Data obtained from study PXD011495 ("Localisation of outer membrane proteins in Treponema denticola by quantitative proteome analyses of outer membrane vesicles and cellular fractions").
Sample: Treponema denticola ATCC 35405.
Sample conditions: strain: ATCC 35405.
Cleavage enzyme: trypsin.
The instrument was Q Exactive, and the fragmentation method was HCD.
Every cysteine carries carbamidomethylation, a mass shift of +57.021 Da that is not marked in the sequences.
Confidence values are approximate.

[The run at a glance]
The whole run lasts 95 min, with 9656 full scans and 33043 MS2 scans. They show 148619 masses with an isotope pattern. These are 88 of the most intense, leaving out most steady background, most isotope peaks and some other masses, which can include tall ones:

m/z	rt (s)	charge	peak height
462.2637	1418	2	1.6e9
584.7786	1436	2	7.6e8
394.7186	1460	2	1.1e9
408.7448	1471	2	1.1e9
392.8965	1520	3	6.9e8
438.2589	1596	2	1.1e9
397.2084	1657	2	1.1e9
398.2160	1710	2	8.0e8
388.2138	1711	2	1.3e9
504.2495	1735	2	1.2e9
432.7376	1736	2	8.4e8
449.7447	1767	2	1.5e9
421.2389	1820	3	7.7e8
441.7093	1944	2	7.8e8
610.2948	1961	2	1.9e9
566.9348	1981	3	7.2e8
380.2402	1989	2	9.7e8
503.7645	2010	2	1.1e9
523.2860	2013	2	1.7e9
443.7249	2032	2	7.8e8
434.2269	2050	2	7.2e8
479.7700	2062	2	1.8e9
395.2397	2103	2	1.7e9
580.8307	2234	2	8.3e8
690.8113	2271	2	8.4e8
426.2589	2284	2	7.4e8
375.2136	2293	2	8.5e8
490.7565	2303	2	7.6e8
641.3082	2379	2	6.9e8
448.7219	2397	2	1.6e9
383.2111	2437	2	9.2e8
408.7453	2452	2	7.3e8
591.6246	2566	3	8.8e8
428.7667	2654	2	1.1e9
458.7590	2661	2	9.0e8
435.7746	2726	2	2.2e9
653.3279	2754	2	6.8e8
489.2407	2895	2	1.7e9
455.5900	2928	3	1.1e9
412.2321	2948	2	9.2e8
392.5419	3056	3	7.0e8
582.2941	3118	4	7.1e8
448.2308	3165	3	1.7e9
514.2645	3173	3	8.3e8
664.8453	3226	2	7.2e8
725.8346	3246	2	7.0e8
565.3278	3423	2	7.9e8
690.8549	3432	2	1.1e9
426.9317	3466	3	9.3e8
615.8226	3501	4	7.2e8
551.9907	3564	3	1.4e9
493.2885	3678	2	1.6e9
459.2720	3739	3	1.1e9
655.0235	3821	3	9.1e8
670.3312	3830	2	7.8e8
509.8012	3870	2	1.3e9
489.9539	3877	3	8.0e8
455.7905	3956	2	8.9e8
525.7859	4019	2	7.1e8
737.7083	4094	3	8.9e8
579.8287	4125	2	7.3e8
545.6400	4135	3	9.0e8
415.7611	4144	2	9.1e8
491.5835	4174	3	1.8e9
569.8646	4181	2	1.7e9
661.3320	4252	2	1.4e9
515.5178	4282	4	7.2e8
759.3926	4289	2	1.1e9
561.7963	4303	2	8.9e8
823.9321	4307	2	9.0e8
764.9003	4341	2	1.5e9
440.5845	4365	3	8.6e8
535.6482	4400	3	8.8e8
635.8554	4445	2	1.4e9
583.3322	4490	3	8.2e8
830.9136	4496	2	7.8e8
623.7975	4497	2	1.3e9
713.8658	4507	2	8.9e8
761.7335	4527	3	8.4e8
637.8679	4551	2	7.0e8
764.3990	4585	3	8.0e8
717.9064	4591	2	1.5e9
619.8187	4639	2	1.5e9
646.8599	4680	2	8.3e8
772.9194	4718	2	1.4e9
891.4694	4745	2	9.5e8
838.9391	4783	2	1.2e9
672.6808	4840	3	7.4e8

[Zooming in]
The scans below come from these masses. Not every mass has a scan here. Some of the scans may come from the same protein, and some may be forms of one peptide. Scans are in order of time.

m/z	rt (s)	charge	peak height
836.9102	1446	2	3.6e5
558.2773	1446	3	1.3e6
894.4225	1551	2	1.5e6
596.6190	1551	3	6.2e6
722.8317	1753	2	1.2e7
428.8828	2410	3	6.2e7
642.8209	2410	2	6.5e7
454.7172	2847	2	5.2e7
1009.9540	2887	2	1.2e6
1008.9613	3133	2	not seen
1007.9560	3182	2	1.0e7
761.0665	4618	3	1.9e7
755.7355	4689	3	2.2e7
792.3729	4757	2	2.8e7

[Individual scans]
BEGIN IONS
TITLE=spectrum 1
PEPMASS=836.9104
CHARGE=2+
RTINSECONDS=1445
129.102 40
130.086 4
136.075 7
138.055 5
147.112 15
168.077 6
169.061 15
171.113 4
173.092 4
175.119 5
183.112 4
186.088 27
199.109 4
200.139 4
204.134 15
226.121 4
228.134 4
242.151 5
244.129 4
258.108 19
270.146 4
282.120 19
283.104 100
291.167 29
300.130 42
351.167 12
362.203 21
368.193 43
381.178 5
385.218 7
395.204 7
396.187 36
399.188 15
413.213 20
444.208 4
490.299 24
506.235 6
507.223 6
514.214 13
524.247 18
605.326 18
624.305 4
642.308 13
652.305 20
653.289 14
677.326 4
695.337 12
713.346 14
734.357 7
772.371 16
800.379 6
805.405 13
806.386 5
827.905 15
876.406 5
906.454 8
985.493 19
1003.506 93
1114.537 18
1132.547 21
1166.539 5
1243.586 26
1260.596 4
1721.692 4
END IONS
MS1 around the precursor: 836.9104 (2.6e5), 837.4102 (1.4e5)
Peak identities:
y1-H2O+: 129.102
y1-NH3+: 130.086
y1+: 147.112
b2-H2O+: 168.077
b2-NH3+: 169.061
internal-PT-CO: 171.113
internal-TA: 173.092
b2+: 186.088
internal-PT: 199.109
internal-KA: 200.139
y2+: 204.134
internal-NL: 228.134
internal-LQ: 242.151
internal-DK: 244.129
internal-QE: 258.108
internal-PTA: 270.146
b3-H2O+: 282.120
b3-NH3+: 283.104
y3+: 291.167
b3+: 300.130
y4+: 362.203
a4+: 385.218
b4-H2O+: 395.204
b4-NH3+: 396.187
internal-EPTA: 399.188
b4+: 413.213
internal-AEDK: 444.208
y5+: 490.299
internal-PTAED: 514.214
b5-NH3+: 524.247
y6+: 605.326
internal-PTAEDK: 642.308
b6-H2O+: 652.305
b6-NH3+: 653.289
y8+: 805.405
parent-H2O++: 827.905
y9+: 906.454
y10-H2O+: 985.493
y10+: 1003.506
y11-H2O+: 1114.537
y11+: 1132.547
y12-NH3+: 1243.586
y12+: 1260.596
ID: QGNLQEPTAEDKASGK [0.99]

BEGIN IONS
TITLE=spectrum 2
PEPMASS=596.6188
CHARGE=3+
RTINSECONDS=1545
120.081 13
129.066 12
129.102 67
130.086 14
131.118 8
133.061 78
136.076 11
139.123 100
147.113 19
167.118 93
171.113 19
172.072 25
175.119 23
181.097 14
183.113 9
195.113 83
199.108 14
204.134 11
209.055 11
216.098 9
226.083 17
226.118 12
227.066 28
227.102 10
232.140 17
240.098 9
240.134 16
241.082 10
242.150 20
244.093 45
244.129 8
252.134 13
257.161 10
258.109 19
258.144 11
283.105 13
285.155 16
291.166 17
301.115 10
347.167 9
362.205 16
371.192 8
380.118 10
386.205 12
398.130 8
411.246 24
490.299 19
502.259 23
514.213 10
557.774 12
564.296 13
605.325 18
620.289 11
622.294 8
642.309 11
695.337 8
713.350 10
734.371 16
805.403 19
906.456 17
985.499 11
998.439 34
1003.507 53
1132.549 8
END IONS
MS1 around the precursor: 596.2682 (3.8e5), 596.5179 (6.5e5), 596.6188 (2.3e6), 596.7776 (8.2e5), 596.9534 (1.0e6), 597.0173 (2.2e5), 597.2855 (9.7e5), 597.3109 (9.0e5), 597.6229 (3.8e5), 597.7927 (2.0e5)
Relative to scan 1, the neutral mass is about 115.03 Da heavier. Shared peaks include that scan's y3+, y4+, y5+, y6+, y8+, y9+, y10+ and y11+. Shifted by that mass: scan 1's b2+ to 301.115 (b3+ here).
Peak identities:
y1-H2O+: 129.102
y1-NH3+: 130.086
y1+: 147.113
y2+: 204.134
a2+: 216.098
b2-H2O+: 226.083
b2-NH3+: 227.066
b2+: 244.093
b3-H2O+: 283.105
internal-GNL: 285.155
y3+: 291.166
b3+: 301.115
y4+: 362.205
internal-LQE: 371.192
b4-NH3+: 398.130
y5+: 490.299
y10++: 502.259
internal-PTAED: 514.213
y11-H2O++: 557.774
y6+: 605.325
y12-NH3++: 622.294
internal-PTAEDK: 642.309
y7+: 734.371
y8+: 805.403
y9+: 906.456
y10-H2O+: 985.499
y10+: 1003.507
y11+: 1132.549
ID: DQGNLQEPTAEDKASGK [0.99]

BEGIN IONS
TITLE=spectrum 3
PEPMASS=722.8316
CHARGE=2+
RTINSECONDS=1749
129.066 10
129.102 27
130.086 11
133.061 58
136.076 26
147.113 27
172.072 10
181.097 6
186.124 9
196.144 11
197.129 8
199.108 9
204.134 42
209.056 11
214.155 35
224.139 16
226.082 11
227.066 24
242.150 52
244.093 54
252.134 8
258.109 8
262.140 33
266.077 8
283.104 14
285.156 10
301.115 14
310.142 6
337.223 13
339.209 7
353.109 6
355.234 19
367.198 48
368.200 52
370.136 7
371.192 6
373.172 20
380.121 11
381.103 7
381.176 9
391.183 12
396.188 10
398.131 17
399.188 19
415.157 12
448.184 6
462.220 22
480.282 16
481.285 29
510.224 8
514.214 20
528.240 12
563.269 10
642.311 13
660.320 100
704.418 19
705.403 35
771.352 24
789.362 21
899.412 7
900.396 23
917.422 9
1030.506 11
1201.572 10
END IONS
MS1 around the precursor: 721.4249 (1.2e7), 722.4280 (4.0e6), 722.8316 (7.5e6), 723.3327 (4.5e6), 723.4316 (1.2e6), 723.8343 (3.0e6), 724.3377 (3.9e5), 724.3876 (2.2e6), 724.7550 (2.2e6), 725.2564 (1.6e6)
Compared with scan 2, the neutral mass is about 343.19 Da lighter. Recurring here: that scan's b2+, b3+ and y1+. Shifted by that mass: scan 2's y6+ to 262.140 (y2+ here), y7+ to 391.183 (y3+ here), y8+ to 462.220 (y4+ here), y9+ to 563.269 (y5+ here), y10+ to 660.320 (y6+ here).
Peak identities:
y1-H2O+: 129.102
y1-NH3+: 130.086
y1+: 147.113
internal-GN: 172.072
internal-PT-H2O: 181.097
internal-PT: 199.108
internal-LQ-CO: 214.155
b2-H2O+: 226.082
b2-NH3+: 227.066
internal-LQ: 242.150
b2+: 244.093
internal-QE: 258.109
y2+: 262.140
b3-H2O+: 283.104
internal-GNL: 285.156
b3+: 301.115
internal-LQE: 371.192
y3-H2O+: 373.172
y3+: 391.183
b4-NH3+: 398.131
internal-EPTA: 399.188
b4+: 415.157
y4+: 462.220
internal-PTAED: 514.214
b5+: 528.240
y5+: 563.269
y6-H2O+: 642.311
y6+: 660.320
y7-H2O+: 771.352
y7+: 789.362
y8-H2O+: 899.412
y8-NH3+: 900.396
y8+: 917.422
y9+: 1030.506
y11+: 1201.572
ID: DQGNLQEPTAEDK [0.99]

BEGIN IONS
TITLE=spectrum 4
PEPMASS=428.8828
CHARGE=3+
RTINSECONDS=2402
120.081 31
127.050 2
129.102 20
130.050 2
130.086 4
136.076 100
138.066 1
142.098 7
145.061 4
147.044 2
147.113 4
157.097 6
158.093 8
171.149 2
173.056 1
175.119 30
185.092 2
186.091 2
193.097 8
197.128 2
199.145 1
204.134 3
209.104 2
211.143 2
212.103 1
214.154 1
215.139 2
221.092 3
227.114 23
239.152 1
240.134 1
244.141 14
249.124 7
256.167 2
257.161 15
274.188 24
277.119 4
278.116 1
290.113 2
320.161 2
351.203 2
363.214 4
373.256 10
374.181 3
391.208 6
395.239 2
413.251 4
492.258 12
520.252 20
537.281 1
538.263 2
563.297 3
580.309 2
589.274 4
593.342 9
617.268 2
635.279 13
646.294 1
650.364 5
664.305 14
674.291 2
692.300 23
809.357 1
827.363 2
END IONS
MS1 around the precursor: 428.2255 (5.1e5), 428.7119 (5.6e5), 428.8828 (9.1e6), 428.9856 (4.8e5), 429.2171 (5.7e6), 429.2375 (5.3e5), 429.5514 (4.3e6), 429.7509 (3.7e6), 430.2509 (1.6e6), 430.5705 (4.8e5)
Peak identities:
Imm-F: 120.081
internal-GV-CO: 129.102
Imm-Y: 136.076
internal-DG-CO: 145.061
internal-GV: 157.097
y1-NH3+: 158.093
internal-VV-CO: 171.149
internal-DG: 173.056
y1+: 175.119
internal-GY-CO: 193.097
internal-VV: 199.145
internal-GY: 221.092
b2-NH3+: 227.114
b2+: 244.141
internal-FE-CO: 249.124
internal-GVV: 256.167
y2-NH3+: 257.161
y2+: 274.188
internal-FE: 277.119
internal-GYG: 278.116
internal-YGV: 320.161
a3+: 363.214
y3+: 373.256
b3-NH3+: 374.181
b3+: 391.208
y4-NH3+: 413.251
a4+: 492.258
b4+: 520.252
y5+: 593.342
b5-H2O+: 617.268
b5+: 635.279
y6+: 650.364
a6+: 664.305
b6-H2O+: 674.291
b6+: 692.300
ID: SRFEDGYGVVR [0.99]

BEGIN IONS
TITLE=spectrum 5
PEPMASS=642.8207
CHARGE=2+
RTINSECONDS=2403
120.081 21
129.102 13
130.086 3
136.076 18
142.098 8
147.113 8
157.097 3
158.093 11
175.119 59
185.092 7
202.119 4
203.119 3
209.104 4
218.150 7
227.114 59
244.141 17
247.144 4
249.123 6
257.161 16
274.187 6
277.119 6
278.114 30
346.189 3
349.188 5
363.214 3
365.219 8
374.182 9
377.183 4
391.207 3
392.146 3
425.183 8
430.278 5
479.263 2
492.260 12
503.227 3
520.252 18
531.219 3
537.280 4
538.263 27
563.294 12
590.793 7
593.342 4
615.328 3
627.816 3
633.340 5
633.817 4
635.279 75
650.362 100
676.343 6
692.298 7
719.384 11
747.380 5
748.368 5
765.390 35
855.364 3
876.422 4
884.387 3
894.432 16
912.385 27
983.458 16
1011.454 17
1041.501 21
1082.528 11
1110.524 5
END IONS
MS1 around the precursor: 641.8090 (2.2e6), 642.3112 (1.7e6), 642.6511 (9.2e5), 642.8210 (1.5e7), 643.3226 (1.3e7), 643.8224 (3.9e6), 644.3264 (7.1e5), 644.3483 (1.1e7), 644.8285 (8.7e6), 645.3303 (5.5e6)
The same neutral mass as scan 4, at another charge and at about the same time. The peaks in common include scan 4's b3+, b4+, b5+, b6+, y1+, y2+, y5+ and y6+.
Peak identities:
Imm-F: 120.081
internal-GV-CO: 129.102
Imm-Y: 136.076
internal-GV: 157.097
y1-NH3+: 158.093
y1+: 175.119
b2-NH3+: 227.114
b2+: 244.141
internal-FE-CO: 249.123
y2-NH3+: 257.161
y2+: 274.187
internal-FE: 277.119
internal-GYG: 278.114
a3+: 363.214
b3-NH3+: 374.182
internal-GYGV: 377.183
b3+: 391.207
internal-FED: 392.146
y4+: 430.278
a4+: 492.260
b4-NH3+: 503.227
b4+: 520.252
y10-NH3++: 590.793
y5+: 593.342
y6-NH3+: 633.340
parent-H2O++: 633.817
b5+: 635.279
y6+: 650.362
b6+: 692.298
y7-H2O+: 747.380
y7-NH3+: 748.368
y7+: 765.390
b7+: 855.364
y8-H2O+: 876.422
a8+: 884.387
y8+: 894.432
b8+: 912.385
a9+: 983.458
b9+: 1011.454
y9+: 1041.501
a10+: 1082.528
b10+: 1110.524
ID: SRFEDGYGVVR [0.99]

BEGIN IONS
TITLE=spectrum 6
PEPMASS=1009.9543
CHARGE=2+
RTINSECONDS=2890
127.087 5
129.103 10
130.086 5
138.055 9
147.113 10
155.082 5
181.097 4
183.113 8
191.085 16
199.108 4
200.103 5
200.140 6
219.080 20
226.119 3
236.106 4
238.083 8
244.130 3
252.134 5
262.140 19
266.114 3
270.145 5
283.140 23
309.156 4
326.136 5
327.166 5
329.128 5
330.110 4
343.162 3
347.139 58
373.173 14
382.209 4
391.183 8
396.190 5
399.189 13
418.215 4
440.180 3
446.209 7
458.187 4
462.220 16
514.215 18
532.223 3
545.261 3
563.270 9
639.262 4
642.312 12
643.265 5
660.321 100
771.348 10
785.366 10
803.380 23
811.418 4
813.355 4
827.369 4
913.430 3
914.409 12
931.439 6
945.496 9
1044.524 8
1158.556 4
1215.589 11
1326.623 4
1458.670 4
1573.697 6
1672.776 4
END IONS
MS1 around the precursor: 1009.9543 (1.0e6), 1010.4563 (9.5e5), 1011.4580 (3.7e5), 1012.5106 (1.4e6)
Compared with scan 3, this peptide measures about 574.25 Da heavier. The peaks in common include scan 3's y1+, y2+, y3+, y4+, y5+ and y6+.
Peak identities:
y1-H2O+: 129.103
y1-NH3+: 130.086
y1+: 147.113
b2-CH4SO+: 155.082
internal-PT-H2O: 181.097
a2+: 191.085
internal-PT: 199.108
internal-AQ: 200.103
b2+: 219.080
y2-H2O+: 244.130
internal-PTA-H2O: 252.134
y2+: 262.140
internal-PTA: 270.145
b3-CH4SO+: 283.140
b3-H2O+: 329.128
b3-NH3+: 330.110
internal-QVD: 343.162
b3+: 347.139
y3-H2O+: 373.173
b4-CH4SO+: 382.209
y3+: 391.183
internal-PTAE: 399.189
a4+: 418.215
b4+: 446.209
internal-QVDD: 458.187
y4+: 462.220
internal-PTAED: 514.215
y5-H2O+: 545.261
y5+: 563.270
y6-H2O+: 642.312
y6+: 660.321
y7-H2O+: 785.366
y7+: 803.380
y8-H2O+: 913.430
y8-NH3+: 914.409
y8+: 931.439
y9+: 1044.524
y10+: 1158.556
y11+: 1215.589
y12-NH3+: 1326.623
y13+: 1458.670
y14+: 1573.697
y15+: 1672.776
ID: M[+15.9949]AQVDDQGNLQE[+14.0157]PTAEDK [0.90]

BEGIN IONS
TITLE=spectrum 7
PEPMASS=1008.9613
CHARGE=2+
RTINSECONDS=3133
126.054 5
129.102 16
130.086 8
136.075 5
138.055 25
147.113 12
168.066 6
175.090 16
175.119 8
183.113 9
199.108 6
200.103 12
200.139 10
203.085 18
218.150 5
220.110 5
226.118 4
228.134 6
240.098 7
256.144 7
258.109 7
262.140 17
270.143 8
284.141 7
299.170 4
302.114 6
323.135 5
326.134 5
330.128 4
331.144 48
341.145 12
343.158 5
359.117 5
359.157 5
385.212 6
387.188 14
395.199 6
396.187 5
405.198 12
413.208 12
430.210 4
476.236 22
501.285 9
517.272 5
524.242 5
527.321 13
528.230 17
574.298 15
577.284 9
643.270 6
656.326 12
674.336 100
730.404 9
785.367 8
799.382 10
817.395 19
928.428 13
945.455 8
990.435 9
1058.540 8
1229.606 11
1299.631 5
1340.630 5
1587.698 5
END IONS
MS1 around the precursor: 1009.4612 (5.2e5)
Peak identities:
y1-H2O+: 129.102
y1-NH3+: 130.086
y1+: 147.113
a2+: 175.090
internal-PT: 199.108
internal-AQ: 200.103
internal-QV-CO: 200.139
b2+: 203.085
internal-QV: 228.134
y2+: 262.140
internal-PTA: 270.143
internal-AQV: 299.170
internal-VDD: 330.128
b3+: 331.144
internal-DDQ: 359.117
internal-LQE[+14.0157]: 385.212
y3-H2O+: 387.188
y3+: 405.198
b4+: 430.210
y4+: 476.236
internal-PTAE[+14.0157]D: 528.230
y5+: 577.284
y6-H2O+: 656.326
y6+: 674.336
y7-H2O+: 799.382
y7+: 817.395
y8-NH3+: 928.428
y8+: 945.455
y9+: 1058.540
y11+: 1229.606
y12-NH3+: 1340.630
ID: MAQVDDQGNLQE[+14.0157]PTAE[+14.0157]DK [0.90]

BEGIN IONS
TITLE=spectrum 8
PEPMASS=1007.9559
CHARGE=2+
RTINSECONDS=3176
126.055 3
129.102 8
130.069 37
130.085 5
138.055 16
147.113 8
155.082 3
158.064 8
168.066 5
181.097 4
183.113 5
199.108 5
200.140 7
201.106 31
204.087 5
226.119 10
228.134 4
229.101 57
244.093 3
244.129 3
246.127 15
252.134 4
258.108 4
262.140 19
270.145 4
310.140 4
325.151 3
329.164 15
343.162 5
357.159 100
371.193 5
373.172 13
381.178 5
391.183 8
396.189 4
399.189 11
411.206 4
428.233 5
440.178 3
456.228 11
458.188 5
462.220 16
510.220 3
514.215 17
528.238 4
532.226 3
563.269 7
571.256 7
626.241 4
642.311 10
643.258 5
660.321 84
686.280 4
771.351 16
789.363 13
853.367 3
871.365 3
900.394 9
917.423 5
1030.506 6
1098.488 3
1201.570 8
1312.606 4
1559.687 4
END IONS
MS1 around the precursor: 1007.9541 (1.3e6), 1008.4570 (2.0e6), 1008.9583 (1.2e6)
Against scan 3, this peptide measures about 570.25 Da heavier. Recurring here: that scan's y3+, y4+, y5+, y6+, y7+, y8+, y9+ and y11+. Shifted by that mass: scan 3's b3+ to 871.365 (b8+ here), b5+ to 1098.488 (b10+ here).
Peak identities:
y1-H2O+: 129.102
a1+: 130.069
y1-NH3+: 130.085
y1+: 147.113
b1+: 158.064
internal-PT-H2O: 181.097
internal-PT: 199.108
internal-QV-CO: 200.140
a2+: 201.106
internal-QV: 228.134
b2+: 229.101
internal-DQ: 244.093
y2-H2O+: 244.129
internal-PTA-H2O: 252.134
internal-QE: 258.108
y2+: 262.140
internal-PTA: 270.145
a3+: 329.164
internal-QVD: 343.162
b3+: 357.159
internal-LQE: 371.193
y3-H2O+: 373.172
y3+: 391.183
internal-EPTA: 399.189
a4+: 428.233
b4+: 456.228
internal-QVDD: 458.188
y4+: 462.220
internal-PTAED: 514.215
y5+: 563.269
b5+: 571.256
y6-H2O+: 642.311
y6+: 660.321
b6+: 686.280
y7-H2O+: 771.351
y7+: 789.363
b8+: 871.365
y8-NH3+: 900.394
y8+: 917.423
y9+: 1030.506
b10+: 1098.488
y11+: 1201.570
y12-NH3+: 1312.606
y14+: 1559.687
ID: [+26.0157]-MAQVDDQGNLQEPTAEDK [0.90]

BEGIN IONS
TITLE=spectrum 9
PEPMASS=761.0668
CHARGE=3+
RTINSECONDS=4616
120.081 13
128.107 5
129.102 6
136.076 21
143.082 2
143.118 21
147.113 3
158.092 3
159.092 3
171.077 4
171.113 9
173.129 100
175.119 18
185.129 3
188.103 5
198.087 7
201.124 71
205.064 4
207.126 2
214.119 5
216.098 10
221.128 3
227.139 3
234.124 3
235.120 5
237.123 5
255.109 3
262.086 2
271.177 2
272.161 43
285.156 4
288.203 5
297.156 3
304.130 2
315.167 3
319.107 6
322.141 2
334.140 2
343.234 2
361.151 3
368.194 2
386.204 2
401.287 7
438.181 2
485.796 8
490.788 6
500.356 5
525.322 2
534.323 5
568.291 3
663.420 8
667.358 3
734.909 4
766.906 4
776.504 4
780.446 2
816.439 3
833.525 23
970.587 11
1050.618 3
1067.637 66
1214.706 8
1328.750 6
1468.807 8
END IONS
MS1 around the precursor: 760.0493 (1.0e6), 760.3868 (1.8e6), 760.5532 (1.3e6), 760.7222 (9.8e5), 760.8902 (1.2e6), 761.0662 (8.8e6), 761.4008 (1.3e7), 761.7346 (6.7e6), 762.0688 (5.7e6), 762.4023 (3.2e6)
Peak identities:
Imm-F: 120.081
Imm-Y: 136.076
internal-AV-CO: 143.118
y1-NH3+: 158.092
internal-AV: 171.113
a2+: 173.129
y1+: 175.119
internal-IA: 185.129
internal-NT-CO: 188.103
internal-NT-H2O: 198.087
b2+: 201.124
internal-GM[+15.9949]: 205.064
internal-PH-CO: 207.126
internal-VN: 214.119
internal-NT: 216.098
internal-PH: 235.120
internal-M[+15.9949]N: 262.086
y2-NH3+: 271.177
b3+: 272.161
internal-AVN: 285.156
y2+: 288.203
internal-VNT-H2O: 297.156
internal-TYG-H2O: 304.130
internal-VNT: 315.167
internal-GM[+15.9949]N: 319.107
internal-TYG: 322.141
internal-AVNT: 386.204
y3+: 401.287
y8++: 485.796
y4+: 500.356
y9++: 534.323
internal-PHGLY: 568.291
y5+: 663.420
internal-PHGLYV: 667.358
y13-CH4SO++: 734.909
y13++: 766.906
y6+: 776.504
y7+: 833.525
y8+: 970.587
y9-NH3+: 1050.618
y9+: 1067.637
y10+: 1214.706
y11+: 1328.750
y13-CH4SO+: 1468.807
ID: SIAVNTYGM[+15.9949]NFPHGLYVLLR [0.98]

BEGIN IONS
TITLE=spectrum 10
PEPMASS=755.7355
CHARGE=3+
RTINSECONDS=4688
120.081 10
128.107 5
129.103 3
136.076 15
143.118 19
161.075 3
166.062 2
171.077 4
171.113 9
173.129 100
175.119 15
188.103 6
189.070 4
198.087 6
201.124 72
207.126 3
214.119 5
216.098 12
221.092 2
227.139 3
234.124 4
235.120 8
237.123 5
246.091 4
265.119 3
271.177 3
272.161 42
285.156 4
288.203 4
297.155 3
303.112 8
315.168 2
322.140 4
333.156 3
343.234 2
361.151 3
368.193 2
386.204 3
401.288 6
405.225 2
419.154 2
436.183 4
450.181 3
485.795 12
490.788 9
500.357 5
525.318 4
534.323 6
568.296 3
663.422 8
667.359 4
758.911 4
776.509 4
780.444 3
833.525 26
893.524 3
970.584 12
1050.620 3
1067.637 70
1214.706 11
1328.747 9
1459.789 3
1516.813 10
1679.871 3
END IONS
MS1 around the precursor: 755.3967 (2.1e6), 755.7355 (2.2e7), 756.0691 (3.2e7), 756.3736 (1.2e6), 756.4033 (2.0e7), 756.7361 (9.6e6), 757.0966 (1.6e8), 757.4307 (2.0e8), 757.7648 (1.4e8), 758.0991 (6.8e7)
Compared with scan 9, the neutral mass is about 15.99 Da lighter. The peaks in common include that scan's y6+, y7+, y8+, y8++, y9+, y9++, y10+ and y11+. Moved by the same mass, divided by the ion's charge: that scan's y13++ to 758.911.
Peak identities:
Imm-F: 120.081
Imm-Y: 136.076
internal-AV-CO: 143.118
internal-GM-CO: 161.075
internal-AV: 171.113
a2+: 173.129
y1+: 175.119
internal-NT-CO: 188.103
internal-GM: 189.070
internal-NT-H2O: 198.087
b2+: 201.124
internal-PH-CO: 207.126
internal-VN: 214.119
internal-NT: 216.098
internal-YG: 221.092
internal-PH: 235.120
internal-TY-CO: 237.123
internal-MN: 246.091
internal-TY: 265.119
y2-NH3+: 271.177
b3+: 272.161
internal-AVN: 285.156
y2+: 288.203
internal-VNT-H2O: 297.155
internal-GMN: 303.112
internal-VNT: 315.168
internal-TYG: 322.140
internal-AVNT: 386.204
y3+: 401.288
internal-PHGL: 405.225
internal-NTYG: 436.183
internal-GMNF: 450.181
y8++: 485.795
y4+: 500.357
y9++: 534.323
y5+: 663.422
internal-PHGLYV: 667.359
y13++: 758.911
y6+: 776.509
y7+: 833.525
y8+: 970.584
y9-NH3+: 1050.620
y9+: 1067.637
y10+: 1214.706
y11+: 1328.747
y12+: 1459.789
y13+: 1516.813
y14+: 1679.871
ID: SIAVNTYGMNFPHGLYVLLR [0.98]

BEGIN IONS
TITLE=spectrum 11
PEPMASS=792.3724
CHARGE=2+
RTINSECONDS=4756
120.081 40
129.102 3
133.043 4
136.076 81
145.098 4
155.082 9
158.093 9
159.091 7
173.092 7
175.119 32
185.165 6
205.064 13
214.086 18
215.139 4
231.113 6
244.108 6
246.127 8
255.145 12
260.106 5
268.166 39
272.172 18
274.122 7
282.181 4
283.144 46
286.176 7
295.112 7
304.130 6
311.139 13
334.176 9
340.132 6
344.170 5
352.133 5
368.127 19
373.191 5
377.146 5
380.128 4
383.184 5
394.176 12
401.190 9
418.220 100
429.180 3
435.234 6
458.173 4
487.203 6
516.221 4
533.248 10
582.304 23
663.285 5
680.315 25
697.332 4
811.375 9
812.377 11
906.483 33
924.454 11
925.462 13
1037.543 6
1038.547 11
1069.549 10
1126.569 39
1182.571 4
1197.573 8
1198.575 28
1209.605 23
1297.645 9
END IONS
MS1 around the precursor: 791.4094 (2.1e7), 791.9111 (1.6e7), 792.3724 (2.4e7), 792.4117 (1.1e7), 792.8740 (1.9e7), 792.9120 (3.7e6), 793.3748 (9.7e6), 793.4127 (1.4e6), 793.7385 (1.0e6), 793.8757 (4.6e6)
Peak identities:
Imm-F: 120.081
Imm-Y: 136.076
y1-NH3+: 158.093
Imm-W: 159.091
y1+: 175.119
internal-M[+15.9949]G: 205.064
internal-GW: 244.108
a2+: 283.144
internal-FM[+15.9949]: 295.112
b2+: 311.139
internal-GYL: 334.176
y2-NH3+: 344.170
internal-FM[+15.9949]G: 352.133
internal-M[+15.9949]GY: 368.127
b3-CH4SO+: 394.176
y3-NH3+: 401.190
y3+: 418.220
b3+: 458.173
y4-NH3+: 516.221
y4+: 533.248
y5-NH3+: 663.285
y5+: 680.315
y7+: 906.483
y8+: 1069.549
y9+: 1126.569
y10-CH4SO+: 1209.605
ID: YFM[+15.9949]GYLLFDGWR [0.99]

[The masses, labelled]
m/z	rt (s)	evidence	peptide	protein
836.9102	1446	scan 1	QGNLQEPTAEDKASGK	flaA
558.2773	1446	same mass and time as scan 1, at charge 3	QGNLQEPTAEDKASGK	flaA
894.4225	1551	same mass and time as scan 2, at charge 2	DQGNLQEPTAEDKASGK	flaA
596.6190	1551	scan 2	DQGNLQEPTAEDKASGK	flaA
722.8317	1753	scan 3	DQGNLQEPTAEDK	flaA
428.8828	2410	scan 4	SRFEDGYGVVR	flaA
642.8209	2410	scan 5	SRFEDGYGVVR	flaA
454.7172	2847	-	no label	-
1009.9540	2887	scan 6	M[+15.9949]AQVDDQGNLQE[+14.0157]PTAEDK	flaA
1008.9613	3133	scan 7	MAQVDDQGNLQE[+14.0157]PTAE[+14.0157]DK	flaA
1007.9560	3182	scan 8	[+26.0157]-MAQVDDQGNLQEPTAEDK	flaA
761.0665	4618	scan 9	SIAVNTYGM[+15.9949]NFPHGLYVLLR	flaA
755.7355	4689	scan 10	SIAVNTYGMNFPHGLYVLLR	flaA
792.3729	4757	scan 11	YFM[+15.9949]GYLLFDGWR	flaA

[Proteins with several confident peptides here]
- Scans 1, 2, 3, 4, 5, 6, 7, 8, 9, 10 and 11: 7 peptides of Flagellar filament outer layer protein (flaA, Q73M00). These scans cover residues 145-177, 184-203 and 212-223 of its 349 residues.